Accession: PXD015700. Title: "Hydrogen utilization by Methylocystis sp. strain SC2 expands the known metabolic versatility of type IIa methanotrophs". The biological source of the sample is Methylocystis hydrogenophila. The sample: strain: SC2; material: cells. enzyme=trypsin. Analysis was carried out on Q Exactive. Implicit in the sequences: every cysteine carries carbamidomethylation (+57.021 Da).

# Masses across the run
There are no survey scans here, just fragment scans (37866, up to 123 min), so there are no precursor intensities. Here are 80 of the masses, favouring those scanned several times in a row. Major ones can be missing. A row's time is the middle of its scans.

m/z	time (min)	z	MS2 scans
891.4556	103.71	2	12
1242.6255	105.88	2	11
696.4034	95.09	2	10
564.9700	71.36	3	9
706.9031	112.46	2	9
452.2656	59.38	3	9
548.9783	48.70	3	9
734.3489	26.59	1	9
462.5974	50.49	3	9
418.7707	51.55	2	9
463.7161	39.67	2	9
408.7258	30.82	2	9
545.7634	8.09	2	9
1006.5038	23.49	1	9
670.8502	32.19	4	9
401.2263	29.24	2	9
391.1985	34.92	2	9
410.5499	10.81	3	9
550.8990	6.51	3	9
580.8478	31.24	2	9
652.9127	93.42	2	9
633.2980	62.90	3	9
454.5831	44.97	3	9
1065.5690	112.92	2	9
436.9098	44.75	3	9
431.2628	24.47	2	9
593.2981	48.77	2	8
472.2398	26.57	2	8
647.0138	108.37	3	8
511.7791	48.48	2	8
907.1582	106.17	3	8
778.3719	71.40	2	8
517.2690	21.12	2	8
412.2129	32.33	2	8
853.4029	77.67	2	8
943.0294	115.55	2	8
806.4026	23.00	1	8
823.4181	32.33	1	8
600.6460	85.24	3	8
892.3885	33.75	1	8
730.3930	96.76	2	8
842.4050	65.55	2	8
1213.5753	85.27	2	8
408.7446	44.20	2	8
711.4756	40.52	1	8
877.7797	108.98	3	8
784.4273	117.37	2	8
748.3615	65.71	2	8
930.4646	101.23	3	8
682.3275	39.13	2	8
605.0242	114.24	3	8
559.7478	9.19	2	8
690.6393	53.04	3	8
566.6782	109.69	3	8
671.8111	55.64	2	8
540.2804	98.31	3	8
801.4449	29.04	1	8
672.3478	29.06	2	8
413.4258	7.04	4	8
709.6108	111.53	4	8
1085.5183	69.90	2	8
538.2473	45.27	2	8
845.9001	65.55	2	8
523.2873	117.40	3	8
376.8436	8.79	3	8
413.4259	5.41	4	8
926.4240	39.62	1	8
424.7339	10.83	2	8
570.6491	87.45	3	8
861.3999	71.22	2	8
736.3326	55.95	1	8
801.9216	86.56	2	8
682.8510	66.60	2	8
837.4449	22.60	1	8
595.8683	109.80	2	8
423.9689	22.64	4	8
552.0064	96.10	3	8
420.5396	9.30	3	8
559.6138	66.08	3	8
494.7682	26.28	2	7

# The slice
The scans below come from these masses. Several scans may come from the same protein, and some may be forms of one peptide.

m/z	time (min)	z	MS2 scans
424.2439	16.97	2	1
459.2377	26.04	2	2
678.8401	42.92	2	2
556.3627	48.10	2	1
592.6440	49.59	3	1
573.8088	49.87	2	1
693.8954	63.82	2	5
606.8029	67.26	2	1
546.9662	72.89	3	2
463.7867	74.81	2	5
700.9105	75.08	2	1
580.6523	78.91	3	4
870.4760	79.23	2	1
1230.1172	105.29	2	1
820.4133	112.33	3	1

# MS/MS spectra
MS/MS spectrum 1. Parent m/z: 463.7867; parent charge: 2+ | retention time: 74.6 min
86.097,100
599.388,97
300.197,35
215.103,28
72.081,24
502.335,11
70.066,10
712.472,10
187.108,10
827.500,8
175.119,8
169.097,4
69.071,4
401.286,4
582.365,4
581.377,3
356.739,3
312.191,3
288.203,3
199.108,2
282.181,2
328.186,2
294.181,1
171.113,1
Top candidate: VDLPTILR (prob. 99%)
Annotation: 70.066 is immonium P, 72.081 is immonium V, 86.097 is immonium L/I, 171.113 is int. PT-CO, 175.119 is y1, 187.108 is a2, 199.108 is int. PT, 215.103 is b2, 288.203 is y2, 294.181 is int. LPT-H2O, 300.197 is y5^2+, 312.191 is int. LPT, 328.186 is b3, 356.739 is y6^2+, 401.286 is y3, 502.335 is y4, 581.377 is y5-H2O, 582.365 is y5-NH3, 599.388 is y5, 712.472 is y6, 827.500 is y7

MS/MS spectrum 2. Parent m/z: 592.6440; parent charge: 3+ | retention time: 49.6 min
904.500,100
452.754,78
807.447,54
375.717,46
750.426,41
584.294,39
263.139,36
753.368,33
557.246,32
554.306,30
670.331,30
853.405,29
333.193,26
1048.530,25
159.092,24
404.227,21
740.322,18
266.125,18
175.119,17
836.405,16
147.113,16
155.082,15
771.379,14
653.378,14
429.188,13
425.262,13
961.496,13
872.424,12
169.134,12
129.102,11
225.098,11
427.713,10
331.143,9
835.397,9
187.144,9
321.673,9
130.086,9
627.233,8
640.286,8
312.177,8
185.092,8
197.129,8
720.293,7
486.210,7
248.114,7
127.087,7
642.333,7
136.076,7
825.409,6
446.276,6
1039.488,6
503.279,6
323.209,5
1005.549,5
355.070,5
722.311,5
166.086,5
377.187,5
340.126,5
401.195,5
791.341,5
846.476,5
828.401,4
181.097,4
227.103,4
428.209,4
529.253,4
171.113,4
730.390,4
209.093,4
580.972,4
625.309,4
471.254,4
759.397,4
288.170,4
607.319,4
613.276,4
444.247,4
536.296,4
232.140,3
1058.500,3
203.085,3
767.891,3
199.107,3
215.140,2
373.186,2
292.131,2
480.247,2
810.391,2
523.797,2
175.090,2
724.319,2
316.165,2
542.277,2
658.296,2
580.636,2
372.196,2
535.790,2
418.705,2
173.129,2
Top candidate: GAHYGALTTPGPVELHR (prob. 99%)
Annotation: 127.087 is int. PG-CO, 136.076 is immonium Y, 155.082 is int. PG, 169.134 is int. PV-CO, 171.113 is int. TP-CO, 175.119 is y1, 181.097 is int. TP-H2O, 187.144 is int. LT-CO, 197.129 is int. PV, 199.107 is int. TP, 215.140 is int. LT, 248.114 is b3-H2O, 266.125 is b3, 292.131 is int. YGA, 312.177 is y2, 375.717 is y6^2+, 377.187 is b8-H2O^2+, 401.195 is a4, 404.227 is y7^2+, 425.262 is y3, 427.713 is b9-H2O^2+, 429.188 is b4, 452.754 is y8^2+, 480.247 is int. PGPVE, 486.210 is b5, 503.279 is y9^2+, 529.253 is a6, 536.296 is y4-H2O, 554.306 is y4, 557.246 is b6, 642.333 is a7, 653.378 is y5, 670.331 is b7, 750.426 is y6, 753.368 is b8-H2O, 771.379 is b8, 807.447 is y7, 872.424 is b9, 904.500 is y8, 1005.549 is y9
Another precursor seems to contribute: HSDTGELLWK [z=2] - 147.113 is y1, 225.098 is b2, 333.193 is y2, 340.126 is b3, 446.276 is y3, 627.233 is b6, 740.322 is b7, 846.476 is y7, 853.405 is b8, 961.496 is y8, 1039.488 is b9, 1048.530 is y9

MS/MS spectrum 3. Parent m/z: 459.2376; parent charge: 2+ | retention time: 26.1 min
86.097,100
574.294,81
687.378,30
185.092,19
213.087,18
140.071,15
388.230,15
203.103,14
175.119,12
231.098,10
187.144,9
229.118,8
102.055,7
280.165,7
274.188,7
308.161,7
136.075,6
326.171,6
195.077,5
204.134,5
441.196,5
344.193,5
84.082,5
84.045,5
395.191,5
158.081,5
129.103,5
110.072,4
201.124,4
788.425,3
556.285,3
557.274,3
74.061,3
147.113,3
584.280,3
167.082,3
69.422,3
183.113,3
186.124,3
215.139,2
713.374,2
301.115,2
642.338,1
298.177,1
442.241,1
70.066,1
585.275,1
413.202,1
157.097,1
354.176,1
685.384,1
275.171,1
Top candidate: ETLDANVR (prob. 99%)
Annotation: 74.061 is immonium T, 84.045 is immonium E-H2O, 86.097 is immonium L/I, 102.055 is a1, 175.119 is y1, 187.144 is int. TL-CO, 201.124 is int. LD-CO, 203.103 is a2, 213.087 is b2-H2O, 215.139 is int. TL, 229.118 is int. LD, 231.098 is b2, 274.188 is y2, 301.115 is int. DAN, 326.171 is b3-H2O, 344.193 is y6^2+, 388.230 is y3, 441.196 is b4-H2O, 442.241 is y4-NH3, 556.285 is y5-H2O, 574.294 is y5, 687.378 is y6, 788.425 is y7

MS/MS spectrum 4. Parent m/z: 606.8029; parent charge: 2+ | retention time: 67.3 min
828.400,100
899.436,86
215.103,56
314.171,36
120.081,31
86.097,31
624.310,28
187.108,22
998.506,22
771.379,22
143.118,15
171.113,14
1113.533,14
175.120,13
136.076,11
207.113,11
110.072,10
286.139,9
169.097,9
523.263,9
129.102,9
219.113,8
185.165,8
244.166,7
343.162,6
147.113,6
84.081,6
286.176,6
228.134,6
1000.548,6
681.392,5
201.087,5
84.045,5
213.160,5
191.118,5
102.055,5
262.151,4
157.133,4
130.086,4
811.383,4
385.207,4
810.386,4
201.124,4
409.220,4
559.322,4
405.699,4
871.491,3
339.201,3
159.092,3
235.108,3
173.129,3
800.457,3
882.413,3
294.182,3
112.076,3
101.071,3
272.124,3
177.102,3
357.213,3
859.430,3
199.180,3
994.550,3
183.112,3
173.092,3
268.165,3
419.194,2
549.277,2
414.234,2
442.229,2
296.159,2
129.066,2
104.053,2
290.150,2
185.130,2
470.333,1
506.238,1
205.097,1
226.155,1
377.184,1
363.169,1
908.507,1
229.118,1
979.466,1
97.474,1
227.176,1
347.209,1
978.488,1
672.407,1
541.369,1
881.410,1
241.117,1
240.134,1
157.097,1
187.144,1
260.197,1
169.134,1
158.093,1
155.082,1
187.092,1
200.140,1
Top candidate: VDVAGFTNFSR (prob. 99%)
Annotation: 101.071 is int. AG-CO, 120.081 is immonium F, 129.066 is int. AG, 143.118 is int. VA-CO, 158.093 is y1-NH3, 171.113 is int. VA, 175.120 is y1, 177.102 is int. GF-CO, 187.108 is a2, 205.097 is int. GF, 207.113 is int. FS-CO, 215.103 is b2, 228.134 is int. VAG, 235.108 is int. FS, 262.151 is y2, 286.139 is int. DVA, 286.176 is a3, 296.159 is b3-H2O, 314.171 is b3, 343.162 is int. DVAG, 357.213 is a4, 363.169 is int. FTN, 377.184 is y6-H2O^2+, 385.207 is b4, 405.699 is y7-H2O^2+, 409.220 is y3, 414.234 is a5, 442.229 is b5, 506.238 is y4-NH3, 523.263 is y4, 624.310 is y5, 771.379 is y6, 810.386 is y7-H2O, 811.383 is y7-H2O isotope, 828.400 is y7, 882.413 is y8-NH3, 899.436 is y8, 998.506 is y9, 1113.533 is y10

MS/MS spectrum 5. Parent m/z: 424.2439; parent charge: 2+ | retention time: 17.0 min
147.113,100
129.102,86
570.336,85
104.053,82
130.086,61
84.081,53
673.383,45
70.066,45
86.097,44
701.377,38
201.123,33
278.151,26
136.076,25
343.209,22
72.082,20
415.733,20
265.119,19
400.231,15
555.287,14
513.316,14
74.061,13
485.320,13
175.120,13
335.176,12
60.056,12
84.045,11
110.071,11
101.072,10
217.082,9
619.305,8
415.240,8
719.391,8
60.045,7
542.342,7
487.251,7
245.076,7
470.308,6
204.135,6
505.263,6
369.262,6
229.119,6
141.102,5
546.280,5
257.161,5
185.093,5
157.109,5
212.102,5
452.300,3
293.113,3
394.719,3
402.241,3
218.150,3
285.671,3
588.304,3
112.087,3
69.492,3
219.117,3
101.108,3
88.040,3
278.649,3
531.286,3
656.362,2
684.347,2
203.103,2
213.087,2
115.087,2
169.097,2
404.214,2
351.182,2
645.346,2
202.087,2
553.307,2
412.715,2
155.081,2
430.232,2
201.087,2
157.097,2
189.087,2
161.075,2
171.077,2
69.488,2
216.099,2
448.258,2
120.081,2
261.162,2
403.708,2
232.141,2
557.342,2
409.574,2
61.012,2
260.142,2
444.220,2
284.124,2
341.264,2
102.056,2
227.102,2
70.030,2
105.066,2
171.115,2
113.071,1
Top candidate: RATALGMK (prob. 90%)
Annotation: 74.061 is immonium T, 84.081 is immonium K-NH3, 86.097 is immonium L/I, 101.108 is immonium K, 104.053 is immonium M, 112.087 is immonium R-NH3, 129.102 is y1-H2O, 130.086 is y1-NH3, 147.113 is y1, 171.115 is int. LG, 257.161 is b5^2+, 260.142 is y2-H2O, 278.151 is y2, 285.671 is b6^2+, 335.176 is y3, 400.231 is b4, 415.240 is parent-H2O^2+, 415.733 is parent-NH3^2+, 448.258 is y4, 485.320 is a5, 513.316 is b5, 542.342 is a6, 553.307 is b6-NH3, 570.336 is b6, 673.383 is a7, 684.347 is b7-NH3, 701.377 is b7

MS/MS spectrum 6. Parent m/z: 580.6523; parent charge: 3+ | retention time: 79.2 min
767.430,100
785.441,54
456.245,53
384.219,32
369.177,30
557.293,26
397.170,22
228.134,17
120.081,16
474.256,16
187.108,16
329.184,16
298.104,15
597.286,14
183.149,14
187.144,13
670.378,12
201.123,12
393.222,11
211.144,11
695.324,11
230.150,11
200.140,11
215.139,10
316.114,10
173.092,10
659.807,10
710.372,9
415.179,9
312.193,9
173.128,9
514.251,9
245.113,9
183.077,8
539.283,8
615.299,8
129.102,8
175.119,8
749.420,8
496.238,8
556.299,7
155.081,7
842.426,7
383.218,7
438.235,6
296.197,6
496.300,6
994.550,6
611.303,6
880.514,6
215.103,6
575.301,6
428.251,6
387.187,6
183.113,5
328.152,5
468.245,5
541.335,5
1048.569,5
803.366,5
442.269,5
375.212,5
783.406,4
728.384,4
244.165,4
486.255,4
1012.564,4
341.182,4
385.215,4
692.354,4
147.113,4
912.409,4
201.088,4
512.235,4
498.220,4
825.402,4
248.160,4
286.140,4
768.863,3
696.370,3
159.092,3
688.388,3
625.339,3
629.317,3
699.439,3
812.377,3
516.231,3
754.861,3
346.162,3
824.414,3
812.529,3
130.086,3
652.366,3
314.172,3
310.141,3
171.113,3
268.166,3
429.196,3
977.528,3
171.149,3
Top candidate: EADVVTLNLPLTPETK (prob. 99%)
Annotation: 129.102 is y1-H2O, 130.086 is y1-NH3, 147.113 is y1, 173.092 is a2, 173.128 is int. VT-CO, 183.077 is b2-H2O, 183.113 is int. VT-H2O, 183.149 is int. LP-CO, 187.108 is int. DV-CO, 187.144 is int. TL-CO, 200.140 is int. LN-CO, 201.088 is b2, 201.123 is int. VT, 211.144 is int. LP, 215.103 is int. DV, 215.139 is int. TL, 228.134 is int. LN, 230.150 is y2-H2O, 248.160 is y2, 286.140 is int. ADV, 298.104 is b3-H2O, 310.141 is int. TPE-H2O, 312.193 is int. PLT, 314.172 is int. DVV, 316.114 is b3, 328.152 is int. TPE, 329.184 is int. TLN, 384.219 is y7-H2O^2+, 387.187 is a4, 393.222 is y7^2+, 397.170 is b4-H2O, 415.179 is b4, 428.251 is int. VTLN, 429.196 is int. TPET, 442.269 is int. TLNL, 456.245 is y4-H2O, 474.256 is y4, 486.255 is a5, 496.238 is b5-H2O, 514.251 is b5, 557.293 is y5-H2O, 575.301 is y5, 597.286 is b6-H2O, 615.299 is b6, 670.378 is y6-H2O, 688.388 is y6, 710.372 is b7-H2O, 728.384 is b7, 767.430 is y7-H2O, 785.441 is y7, 824.414 is b8-H2O, 825.402 is b8-NH3, 842.426 is b8, 880.514 is y8-H2O, 994.550 is y9-H2O, 1012.564 is y9

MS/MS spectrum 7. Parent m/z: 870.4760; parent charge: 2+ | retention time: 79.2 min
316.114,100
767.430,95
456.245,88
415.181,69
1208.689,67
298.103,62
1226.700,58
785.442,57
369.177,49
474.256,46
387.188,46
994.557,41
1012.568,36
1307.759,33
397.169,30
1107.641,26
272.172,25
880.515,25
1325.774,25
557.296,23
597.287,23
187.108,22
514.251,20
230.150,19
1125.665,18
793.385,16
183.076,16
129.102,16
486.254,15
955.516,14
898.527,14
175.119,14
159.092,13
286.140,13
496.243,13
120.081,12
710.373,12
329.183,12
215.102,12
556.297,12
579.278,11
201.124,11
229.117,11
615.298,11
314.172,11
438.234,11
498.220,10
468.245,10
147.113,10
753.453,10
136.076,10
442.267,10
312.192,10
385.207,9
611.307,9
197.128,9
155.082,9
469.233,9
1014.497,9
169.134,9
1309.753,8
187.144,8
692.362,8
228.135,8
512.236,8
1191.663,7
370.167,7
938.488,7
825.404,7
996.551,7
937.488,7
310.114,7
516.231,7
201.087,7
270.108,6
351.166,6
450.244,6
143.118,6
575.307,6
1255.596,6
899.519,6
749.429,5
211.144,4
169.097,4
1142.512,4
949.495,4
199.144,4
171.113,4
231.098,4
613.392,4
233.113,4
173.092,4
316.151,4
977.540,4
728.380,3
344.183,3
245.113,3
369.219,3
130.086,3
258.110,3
The same neutral mass as scan 6, in a different charge state and at about the same time. The peaks in common include scan 6's b5, b6, b7, y1, y4, y5, y7 and y9.
Top candidate: EADVVTLNLPLTPETK (prob. 99%)
Annotation: 129.102 is y1-H2O, 130.086 is y1-NH3, 147.113 is y1, 173.092 is a2, 183.076 is b2-H2O, 187.108 is int. DV-CO, 199.144 is int. VV, 201.087 is b2, 201.124 is int. VT, 211.144 is int. LP, 215.102 is int. DV, 228.135 is int. LN, 230.150 is y2-H2O, 231.098 is int. ET, 286.140 is int. ADV, 298.103 is b3-H2O, 312.192 is int. PLT, 314.172 is int. DVV, 316.114 is b3, 329.183 is int. TLN, 385.207 is int. ADVV, 387.188 is a4, 397.169 is b4-H2O, 415.181 is b4, 442.267 is int. TLNL, 456.245 is y4-H2O, 474.256 is y4, 486.254 is a5, 496.243 is b5-H2O, 514.251 is b5, 557.296 is y5-H2O, 575.307 is y5, 597.287 is b6-H2O, 615.298 is b6, 710.373 is b7-H2O, 728.380 is b7, 767.430 is y7-H2O, 785.442 is y7, 825.404 is b8-NH3, 880.515 is y8-H2O, 898.527 is y8, 938.488 is b9-NH3, 955.516 is b9, 994.557 is y9-H2O, 1012.568 is y9, 1107.641 is y10-H2O, 1125.665 is y10, 1208.689 is y11-H2O, 1226.700 is y11, 1307.759 is y12-H2O, 1325.774 is y12

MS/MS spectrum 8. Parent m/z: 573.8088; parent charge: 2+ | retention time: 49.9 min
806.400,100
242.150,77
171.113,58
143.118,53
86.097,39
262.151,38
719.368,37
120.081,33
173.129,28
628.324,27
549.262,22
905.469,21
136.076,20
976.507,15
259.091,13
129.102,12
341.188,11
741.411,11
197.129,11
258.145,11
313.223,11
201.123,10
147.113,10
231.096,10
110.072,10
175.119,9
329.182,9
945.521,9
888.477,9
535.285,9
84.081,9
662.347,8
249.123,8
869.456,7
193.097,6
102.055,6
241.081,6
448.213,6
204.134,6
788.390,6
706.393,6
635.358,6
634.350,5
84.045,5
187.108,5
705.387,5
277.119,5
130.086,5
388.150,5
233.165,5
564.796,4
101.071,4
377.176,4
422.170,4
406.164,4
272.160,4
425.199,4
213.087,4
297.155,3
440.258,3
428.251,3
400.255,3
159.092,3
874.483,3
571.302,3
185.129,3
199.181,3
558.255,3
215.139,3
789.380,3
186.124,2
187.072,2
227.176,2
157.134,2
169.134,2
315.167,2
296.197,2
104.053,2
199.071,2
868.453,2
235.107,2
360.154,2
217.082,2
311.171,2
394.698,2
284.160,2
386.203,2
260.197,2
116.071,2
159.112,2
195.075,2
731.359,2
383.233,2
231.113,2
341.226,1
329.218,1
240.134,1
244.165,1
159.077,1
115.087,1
Top candidate: GLAVSGLTADSR (prob. 99%)
Annotation: 86.097 is immonium L/I, 143.118 is a2, 157.134 is int. LA-CO, 159.077 is int. AD-CO, 159.112 is int. VS-CO, 171.113 is b2, 175.119 is y1, 185.129 is int. LA, 187.072 is int. AD, 187.108 is int. VS, 197.129 is int. LT-H2O, 215.139 is int. LT, 240.134 is int. AVS-H2O, 242.150 is b3, 258.145 is int. AVS, 262.151 is y2, 272.160 is int. GLT, 315.167 is int. AVSG, 360.154 is y3-NH3, 377.176 is y3, 394.698 is y8-H2O^2+, 400.255 is a5, 428.251 is b5, 448.213 is y4, 549.262 is y5, 662.347 is y6, 719.368 is y7, 788.390 is y8-H2O, 789.380 is y8-NH3, 806.400 is y8, 905.469 is y9, 976.507 is y10

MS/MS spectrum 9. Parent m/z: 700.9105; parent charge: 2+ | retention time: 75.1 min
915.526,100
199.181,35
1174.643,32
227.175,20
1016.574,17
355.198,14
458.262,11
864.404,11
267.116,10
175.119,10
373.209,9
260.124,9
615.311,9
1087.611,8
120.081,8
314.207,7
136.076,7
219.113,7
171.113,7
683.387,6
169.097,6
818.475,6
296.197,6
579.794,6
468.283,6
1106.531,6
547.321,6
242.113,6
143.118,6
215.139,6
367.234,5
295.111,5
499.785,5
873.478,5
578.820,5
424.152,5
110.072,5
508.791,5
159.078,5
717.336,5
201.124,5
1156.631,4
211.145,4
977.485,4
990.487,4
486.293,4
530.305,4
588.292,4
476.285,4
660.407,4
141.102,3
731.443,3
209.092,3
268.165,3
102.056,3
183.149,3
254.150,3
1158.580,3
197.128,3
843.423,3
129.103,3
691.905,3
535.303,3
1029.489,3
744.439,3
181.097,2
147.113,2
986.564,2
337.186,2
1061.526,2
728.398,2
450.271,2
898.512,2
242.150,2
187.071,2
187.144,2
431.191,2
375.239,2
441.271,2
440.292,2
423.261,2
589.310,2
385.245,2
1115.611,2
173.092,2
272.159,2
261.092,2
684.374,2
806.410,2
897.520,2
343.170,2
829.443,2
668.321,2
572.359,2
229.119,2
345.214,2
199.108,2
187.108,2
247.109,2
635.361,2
Top candidate: LLSATPSALATSLR (prob. 99%)
Annotation: 159.078 is int. SA, 171.113 is int. TP-CO, 173.092 is int. AT, 175.119 is y1, 181.097 is int. TP-H2O, 199.108 is int. TP, 199.181 is a2, 201.124 is int. LS, 227.175 is b2, 242.113 is int. SAT-H2O, 254.150 is int. LSA-H2O, 260.124 is int. SAT, 272.159 is int. LSA, 296.197 is b3-H2O, 314.207 is b3, 367.234 is b4-H2O, 373.209 is int. LSAT, 375.239 is y3, 385.245 is b4, 468.283 is b5-H2O, 476.285 is y4, 486.293 is b5, 499.785 is y10-H2O^2+, 508.791 is y10^2+, 535.303 is y11-H2O^2+, 547.321 is y5, 578.820 is y12-H2O^2+, 635.361 is y13-H2O^2+, 660.407 is y6, 691.905 is parent-H2O^2+, 731.443 is y7, 818.475 is y8, 897.520 is y9-H2O, 915.526 is y9, 1016.574 is y10, 1087.611 is y11, 1156.631 is y12-H2O, 1174.643 is y12

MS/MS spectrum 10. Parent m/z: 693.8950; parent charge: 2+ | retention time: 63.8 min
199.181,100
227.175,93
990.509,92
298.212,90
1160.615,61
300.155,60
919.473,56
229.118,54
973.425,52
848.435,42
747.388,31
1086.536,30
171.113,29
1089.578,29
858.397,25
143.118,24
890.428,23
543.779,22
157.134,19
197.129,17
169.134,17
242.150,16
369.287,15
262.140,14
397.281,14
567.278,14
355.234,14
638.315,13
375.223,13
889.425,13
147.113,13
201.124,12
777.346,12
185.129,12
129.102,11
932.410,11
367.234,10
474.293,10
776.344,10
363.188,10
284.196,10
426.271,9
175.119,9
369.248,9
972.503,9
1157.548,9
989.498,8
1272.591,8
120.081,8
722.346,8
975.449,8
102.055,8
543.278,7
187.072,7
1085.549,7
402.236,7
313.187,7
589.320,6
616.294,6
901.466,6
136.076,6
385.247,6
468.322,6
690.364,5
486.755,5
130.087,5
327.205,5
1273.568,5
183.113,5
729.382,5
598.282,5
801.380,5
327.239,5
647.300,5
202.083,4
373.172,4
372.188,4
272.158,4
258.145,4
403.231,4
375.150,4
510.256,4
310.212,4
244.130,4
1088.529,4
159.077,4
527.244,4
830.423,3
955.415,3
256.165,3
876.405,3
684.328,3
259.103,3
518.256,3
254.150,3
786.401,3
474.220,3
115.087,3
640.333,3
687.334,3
Top candidate: LIAVAATGTDVIDK (prob. 99%)
Annotation: 129.102 is y1-H2O, 130.087 is y1-NH3, 143.118 is int. AV-CO, 147.113 is y1, 157.134 is int. IA-CO, 159.077 is int. TG, 171.113 is int. AV, 185.129 is int. IA, 199.181 is a2, 201.124 is int. ID-CO, 227.175 is b2, 229.118 is int. ID, 242.150 is int. AVA, 244.130 is y2-H2O, 262.140 is y2, 284.196 is int. IAV, 298.212 is b3, 313.187 is int. AVAA, 355.234 is int. IAVA, 369.287 is a4, 373.172 is int. GTDV, 375.150 is int. TGTD, 375.223 is y3, 397.281 is b4, 468.322 is b5, 474.293 is y4, 486.755 is y10-H2O^2+, 589.320 is y5, 690.364 is y6, 729.382 is y7-H2O, 747.388 is y7, 830.423 is y8-H2O, 848.435 is y8, 901.466 is y9-H2O, 919.473 is y9, 972.503 is y10-H2O, 990.509 is y10, 1089.578 is y11, 1160.615 is y12

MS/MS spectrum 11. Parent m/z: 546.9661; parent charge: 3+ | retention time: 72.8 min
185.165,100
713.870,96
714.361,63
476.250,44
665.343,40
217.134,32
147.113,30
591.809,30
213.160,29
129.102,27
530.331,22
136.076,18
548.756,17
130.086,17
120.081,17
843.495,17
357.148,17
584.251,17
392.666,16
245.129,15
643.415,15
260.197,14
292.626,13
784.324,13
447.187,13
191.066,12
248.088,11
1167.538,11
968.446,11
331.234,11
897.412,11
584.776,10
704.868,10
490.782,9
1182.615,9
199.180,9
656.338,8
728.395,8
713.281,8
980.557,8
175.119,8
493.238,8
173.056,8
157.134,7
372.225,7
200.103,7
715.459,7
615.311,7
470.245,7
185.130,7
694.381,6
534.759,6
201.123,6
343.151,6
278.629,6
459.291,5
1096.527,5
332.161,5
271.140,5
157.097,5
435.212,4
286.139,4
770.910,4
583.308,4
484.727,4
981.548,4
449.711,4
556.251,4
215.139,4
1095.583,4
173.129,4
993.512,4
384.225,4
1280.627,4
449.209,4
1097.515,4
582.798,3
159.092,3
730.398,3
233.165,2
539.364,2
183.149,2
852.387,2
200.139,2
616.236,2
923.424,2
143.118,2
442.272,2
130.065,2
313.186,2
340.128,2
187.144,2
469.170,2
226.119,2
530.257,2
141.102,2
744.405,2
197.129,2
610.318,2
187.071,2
Top candidate: VLPFSDHEAIAQALK (prob. 99%)
Annotation: 120.081 is immonium F, 129.102 is y1-H2O, 130.086 is y1-NH3, 147.113 is y1, 157.134 is int. AI-CO, 185.130 is int. AI, 185.165 is a2, 200.103 is int. AQ, 213.160 is b2, 217.134 is int. PF-CO, 245.129 is int. PF, 260.197 is y2, 271.140 is int. AQA, 313.186 is int. IAQ, 331.234 is y3, 332.161 is int. PFS, 340.128 is int. SDH, 384.225 is int. AIAQ, 442.272 is y4-NH3, 447.187 is int. PFSD, 459.291 is y4, 469.170 is int. SDHE, 476.250 is y13^3+, 490.782 is y9^2+, 530.331 is y5, 582.798 is y11-H2O^2+, 584.251 is int. PFSDH, 591.809 is y11^2+, 643.415 is y6, 656.338 is y12-H2O^2+, 665.343 is y12^2+, 704.868 is y13-H2O^2+, 713.870 is y13^2+, 843.495 is y8, 980.557 is y9, 1095.583 is y10, 1182.615 is y11

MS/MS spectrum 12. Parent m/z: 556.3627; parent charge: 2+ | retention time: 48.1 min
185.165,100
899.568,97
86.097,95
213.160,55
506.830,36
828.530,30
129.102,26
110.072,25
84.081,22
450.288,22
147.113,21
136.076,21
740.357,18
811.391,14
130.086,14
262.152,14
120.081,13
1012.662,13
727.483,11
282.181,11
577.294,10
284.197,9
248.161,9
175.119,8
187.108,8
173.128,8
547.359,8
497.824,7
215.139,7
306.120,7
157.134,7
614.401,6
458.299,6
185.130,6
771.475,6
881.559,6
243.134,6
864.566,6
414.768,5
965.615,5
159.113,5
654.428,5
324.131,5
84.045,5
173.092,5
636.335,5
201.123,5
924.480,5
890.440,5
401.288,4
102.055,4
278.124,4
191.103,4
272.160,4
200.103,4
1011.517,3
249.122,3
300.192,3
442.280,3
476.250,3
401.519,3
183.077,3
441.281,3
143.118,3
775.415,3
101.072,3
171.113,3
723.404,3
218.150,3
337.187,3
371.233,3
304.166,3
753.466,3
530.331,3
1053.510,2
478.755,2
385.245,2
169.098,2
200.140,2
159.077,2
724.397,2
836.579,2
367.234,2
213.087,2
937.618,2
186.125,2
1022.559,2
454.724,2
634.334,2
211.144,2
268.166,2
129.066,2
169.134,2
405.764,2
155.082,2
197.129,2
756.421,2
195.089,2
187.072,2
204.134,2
Top candidate: VLATLRPLTK (prob. 99%)
Annotation: 84.081 is immonium K-NH3, 86.097 is immonium L/I, 129.102 is y1-H2O, 130.086 is y1-NH3, 147.113 is y1, 155.082 is int. AT-H2O, 157.134 is int. LA-CO, 173.092 is int. AT, 185.130 is int. LA, 185.165 is a2, 197.129 is int. TL-H2O, 211.144 is int. PL, 213.160 is b2, 215.139 is int. TL, 248.161 is y2, 284.197 is b3, 367.234 is b4-H2O, 385.245 is b4, 405.764 is y7-H2O^2+, 414.768 is y7^2+, 441.281 is y8-H2O^2+, 442.280 is int. ATLR, 450.288 is y8^2+, 458.299 is y4, 497.824 is y9-H2O^2+, 506.830 is y9^2+, 547.359 is parent-H2O^2+, 614.401 is y5, 654.428 is b6, 727.483 is y6, 828.530 is y7, 864.566 is b8, 881.559 is y8-H2O, 899.568 is y8, 937.618 is a9, 965.615 is b9, 1012.662 is y9
Another precursor seems to contribute: VSLAYTVDSR [z=2] - 175.119 is y1, 187.108 is b2, 262.152 is y2, 300.192 is b3, 476.250 is y4, 577.294 is y5, 740.357 is y6, 811.391 is y7, 924.480 is y8, 1011.517 is y9

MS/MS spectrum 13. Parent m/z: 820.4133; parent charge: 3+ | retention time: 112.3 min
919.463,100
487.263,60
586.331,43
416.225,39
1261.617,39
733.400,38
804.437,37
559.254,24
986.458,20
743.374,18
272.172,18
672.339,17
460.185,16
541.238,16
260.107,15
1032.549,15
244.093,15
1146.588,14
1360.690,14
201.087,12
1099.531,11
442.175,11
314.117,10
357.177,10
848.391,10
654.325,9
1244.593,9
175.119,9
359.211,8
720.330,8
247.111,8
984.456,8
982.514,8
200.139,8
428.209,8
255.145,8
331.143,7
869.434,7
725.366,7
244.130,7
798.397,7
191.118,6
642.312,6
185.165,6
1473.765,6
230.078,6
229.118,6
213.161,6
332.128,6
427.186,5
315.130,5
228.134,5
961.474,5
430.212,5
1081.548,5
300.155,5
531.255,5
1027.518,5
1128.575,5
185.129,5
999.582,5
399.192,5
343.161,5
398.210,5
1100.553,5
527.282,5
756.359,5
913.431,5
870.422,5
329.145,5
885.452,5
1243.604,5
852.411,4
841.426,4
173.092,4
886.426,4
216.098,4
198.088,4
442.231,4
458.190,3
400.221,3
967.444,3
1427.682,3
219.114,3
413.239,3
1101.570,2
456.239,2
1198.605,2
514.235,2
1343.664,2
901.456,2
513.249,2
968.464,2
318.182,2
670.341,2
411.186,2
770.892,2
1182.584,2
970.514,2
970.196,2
Top candidate: EAMQVLADQLVDNIDAFVAGSPR (prob. 99%)
Annotation: 173.092 is a2, 175.119 is y1, 185.129 is int. LA, 185.165 is int. VL-CO, 191.118 is int. AF-CO, 198.088 is int. AGS-H2O, 200.139 is int. QV-CO, 201.087 is b2, 213.161 is int. VL, 216.098 is int. AGS, 219.114 is int. AF, 228.134 is int. QV, 229.118 is int. ID, 230.078 is int. DN, 244.093 is int. DQ, 255.145 is y2-NH3, 260.107 is int. MQ, 272.172 is y2, 300.155 is int. LAD, 314.117 is b3-H2O, 315.130 is int. ADQ, 318.182 is int. AFV, 329.145 is int. VDN, 331.143 is int. AMQ, 332.128 is b3, 343.161 is int. DNI, 357.177 is int. DQL, 398.210 is y4-H2O, 416.225 is y4, 430.212 is int. AMQV, 442.175 is b4-H2O, 442.231 is int. LVDN, 458.190 is int. DNID, 460.185 is b4, 487.263 is y5, 541.238 is b5-H2O, 559.254 is b5, 586.331 is y6, 654.325 is b6-H2O, 672.339 is b6, 725.366 is b7-H2O, 733.400 is y7, 743.374 is b7, 804.437 is y8, 885.452 is y17-H2O^2+, 901.456 is y9-H2O, 919.463 is y9, 986.458 is b9, 1032.549 is y10, 1128.575 is y11-H2O, 1146.588 is y11, 1198.605 is b11, 1243.604 is y12-H2O, 1244.593 is y12-NH3, 1261.617 is y12, 1343.664 is y13-NH3, 1360.690 is y13, 1427.682 is b13, 1473.765 is y14

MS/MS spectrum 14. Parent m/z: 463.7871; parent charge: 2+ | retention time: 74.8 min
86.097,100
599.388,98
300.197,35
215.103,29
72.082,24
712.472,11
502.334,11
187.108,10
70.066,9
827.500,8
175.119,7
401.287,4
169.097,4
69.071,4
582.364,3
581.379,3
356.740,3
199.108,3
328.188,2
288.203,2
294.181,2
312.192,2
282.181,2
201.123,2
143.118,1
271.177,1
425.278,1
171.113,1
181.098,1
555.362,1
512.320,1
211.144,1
The same precursor as scan 1 and at about the same time. The peaks in common include scan 1's y2, y3, y4, y5, y5^2+, y6, y6^2+ and y7.
Top candidate: VDLPTILR (prob. 99%)
Annotation: 70.066 is immonium P, 72.082 is immonium V, 86.097 is immonium L/I, 171.113 is int. PT-CO, 175.119 is y1, 181.098 is int. PT-H2O, 187.108 is a2, 199.108 is int. PT, 211.144 is int. LP, 215.103 is b2, 271.177 is y2-NH3, 288.203 is y2, 294.181 is int. LPT-H2O, 300.197 is y5^2+, 312.192 is int. LPT, 328.188 is b3, 356.740 is y6^2+, 401.287 is y3, 425.278 is int. LPTI, 502.334 is y4, 581.379 is y5-H2O, 582.364 is y5-NH3, 599.388 is y5, 712.472 is y6, 827.500 is y7

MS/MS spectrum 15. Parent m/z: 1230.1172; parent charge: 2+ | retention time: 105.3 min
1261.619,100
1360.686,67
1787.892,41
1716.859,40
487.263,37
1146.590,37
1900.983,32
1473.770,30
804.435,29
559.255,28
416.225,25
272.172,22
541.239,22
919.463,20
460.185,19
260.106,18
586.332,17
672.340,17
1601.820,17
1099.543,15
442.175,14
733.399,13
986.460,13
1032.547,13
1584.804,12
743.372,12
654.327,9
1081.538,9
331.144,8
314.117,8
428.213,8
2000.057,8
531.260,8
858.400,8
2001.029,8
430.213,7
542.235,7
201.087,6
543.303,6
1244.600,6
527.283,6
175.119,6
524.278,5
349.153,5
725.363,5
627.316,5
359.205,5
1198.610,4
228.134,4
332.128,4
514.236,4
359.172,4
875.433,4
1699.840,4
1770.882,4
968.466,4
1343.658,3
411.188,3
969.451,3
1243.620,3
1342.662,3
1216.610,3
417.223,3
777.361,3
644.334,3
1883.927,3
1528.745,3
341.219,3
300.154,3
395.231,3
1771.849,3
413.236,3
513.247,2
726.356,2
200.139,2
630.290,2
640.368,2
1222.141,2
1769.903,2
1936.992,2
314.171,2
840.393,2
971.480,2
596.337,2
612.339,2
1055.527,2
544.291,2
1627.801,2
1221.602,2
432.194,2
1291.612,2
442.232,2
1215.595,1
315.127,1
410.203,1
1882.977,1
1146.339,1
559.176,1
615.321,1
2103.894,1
The same neutral mass as scan 13, at another charge, but 7 min earlier. The peaks in common include scan 13's y7, y8, y9, y10, y11, y12, y13 and y14.
Top candidate: EAMQVLADQLVDNIDAFVAGSPR (prob. 99%)
Annotation: 175.119 is y1, 200.139 is int. QV-CO, 201.087 is b2, 228.134 is int. QV, 260.106 is int. MQ, 272.172 is y2, 300.154 is int. LAD, 314.117 is b3-H2O, 331.144 is int. AMQ, 332.128 is b3, 341.219 is int. QVL, 359.172 is int. MQV, 359.205 is y3, 416.225 is y4, 428.213 is int. LADQ, 430.213 is int. AMQV, 432.194 is a4, 442.175 is b4-H2O, 442.232 is int. LVDN, 460.185 is b4, 487.263 is y5, 531.260 is a5, 541.239 is b5-H2O, 559.255 is b5, 586.332 is y6, 654.327 is b6-H2O, 672.340 is b6, 725.363 is b7-H2O, 726.356 is b7-NH3, 733.399 is y7, 743.372 is b7, 804.435 is y8, 840.393 is b8-H2O, 858.400 is b8, 919.463 is y9, 986.460 is b9, 1032.547 is y10, 1081.538 is b10-H2O, 1099.543 is b10, 1146.590 is y11, 1198.610 is b11, 1221.602 is parent-NH3^2+, 1244.600 is y12-NH3, 1261.619 is y12, 1343.658 is y13-NH3, 1360.686 is y13, 1473.770 is y14, 1584.804 is y15-NH3, 1601.820 is y15, 1699.840 is y16-NH3, 1716.859 is y16, 1787.892 is y17, 1882.977 is y18-H2O, 1900.983 is y18, 2000.057 is y19

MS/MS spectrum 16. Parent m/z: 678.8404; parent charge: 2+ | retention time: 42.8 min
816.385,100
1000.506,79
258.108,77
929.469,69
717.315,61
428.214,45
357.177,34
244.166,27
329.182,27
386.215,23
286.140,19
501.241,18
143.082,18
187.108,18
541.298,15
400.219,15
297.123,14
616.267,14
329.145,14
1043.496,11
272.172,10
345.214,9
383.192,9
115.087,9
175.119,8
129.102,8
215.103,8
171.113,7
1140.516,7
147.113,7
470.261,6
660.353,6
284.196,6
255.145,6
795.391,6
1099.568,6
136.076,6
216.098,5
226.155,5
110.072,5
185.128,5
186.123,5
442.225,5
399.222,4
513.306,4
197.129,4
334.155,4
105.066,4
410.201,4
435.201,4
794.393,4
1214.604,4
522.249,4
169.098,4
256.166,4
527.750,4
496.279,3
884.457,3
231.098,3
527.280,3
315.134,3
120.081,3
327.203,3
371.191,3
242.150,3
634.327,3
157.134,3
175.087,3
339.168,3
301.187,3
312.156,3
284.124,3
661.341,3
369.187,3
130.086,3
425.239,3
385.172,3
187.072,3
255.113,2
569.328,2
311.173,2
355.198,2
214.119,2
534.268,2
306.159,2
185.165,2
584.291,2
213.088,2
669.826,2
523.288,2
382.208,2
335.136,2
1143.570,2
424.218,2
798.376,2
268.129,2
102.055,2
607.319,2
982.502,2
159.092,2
Top candidate: AADVAIVTDDNPR (prob. 99%)
Annotation: 115.087 is a2, 143.082 is b2, 157.134 is int. AI-CO, 171.113 is int. VA, 175.119 is y1, 185.128 is int. AI, 187.072 is int. AD, 187.108 is int. DV-CO, 215.103 is int. DV, 255.145 is y2-NH3, 258.108 is b3, 272.172 is y2, 284.196 is int. VAI, 286.140 is int. ADV, 329.182 is a4, 339.168 is b4-H2O, 357.177 is b4, 369.187 is y3-NH3, 386.215 is y3, 399.222 is int. DVAI, 400.219 is a5, 410.201 is b5-H2O, 428.214 is b5, 501.241 is y4, 513.306 is a6, 523.288 is b6-H2O, 541.298 is b6, 616.267 is y5, 717.315 is y6, 798.376 is y7-H2O, 816.385 is y7, 929.469 is y8, 982.502 is y9-H2O, 1000.506 is y9, 1099.568 is y10, 1214.604 is y11

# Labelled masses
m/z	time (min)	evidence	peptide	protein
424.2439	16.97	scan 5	RATALGMK	D-2-hydroxyacid dehydrogenase (A0ABX6EJZ0)
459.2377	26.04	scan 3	ETLDANVR	D-2-hydroxyacid dehydrogenase (A0ABX6EJZ0)
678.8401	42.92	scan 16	AADVAIVTDDNPR	murE
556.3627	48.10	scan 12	VLATLRPLTK	murE
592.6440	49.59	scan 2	GAHYGALTTPGPVELHR	murE
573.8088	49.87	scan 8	GLAVSGLTADSR	murE
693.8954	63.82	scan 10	LIAVAATGTDVIDK	D-2-hydroxyacid dehydrogenase (A0ABX6EJZ0)
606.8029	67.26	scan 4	VDVAGFTNFSR	murE
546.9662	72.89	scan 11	VLPFSDHEAIAQALK	murE
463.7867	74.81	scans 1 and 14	VDLPTILR	a variant or close relative of D-2-hydroxyacid dehydrogenase (A0ABX6EJZ0)
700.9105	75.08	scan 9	LLSATPSALATSLR	murE
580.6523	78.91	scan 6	EADVVTLNLPLTPETK	D-2-hydroxyacid dehydrogenase (A0ABX6EJZ0)
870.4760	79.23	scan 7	EADVVTLNLPLTPETK	D-2-hydroxyacid dehydrogenase (A0ABX6EJZ0)
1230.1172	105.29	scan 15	EAMQVLADQLVDNIDAFVAGSPR	D-2-hydroxyacid dehydrogenase (A0ABX6EJZ0)
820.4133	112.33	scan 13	EAMQVLADQLVDNIDAFVAGSPR	D-2-hydroxyacid dehydrogenase (A0ABX6EJZ0)

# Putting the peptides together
- Scans 1, 3, 5, 6, 7, 10, 13, 14 and 15: 6 peptides of D-2-hydroxyacid dehydrogenase (F7D13_11770, A0ABX6EJZ0, Methylocystis rosea) or of its close relatives.
- Scans 2, 4, 8, 9, 11, 12 and 16: 7 peptides of UDP-N-acetylmuramoyl-L-alanyl-D-glutamate--2,6-diaminopimelate ligase (murE, A0A3G8M4P9, Methylocystis rosea). These scans cover residues 18-29, 139-155, 187-197, 262-275, 354-363, 391-403 and 465-479 of its 483 residues.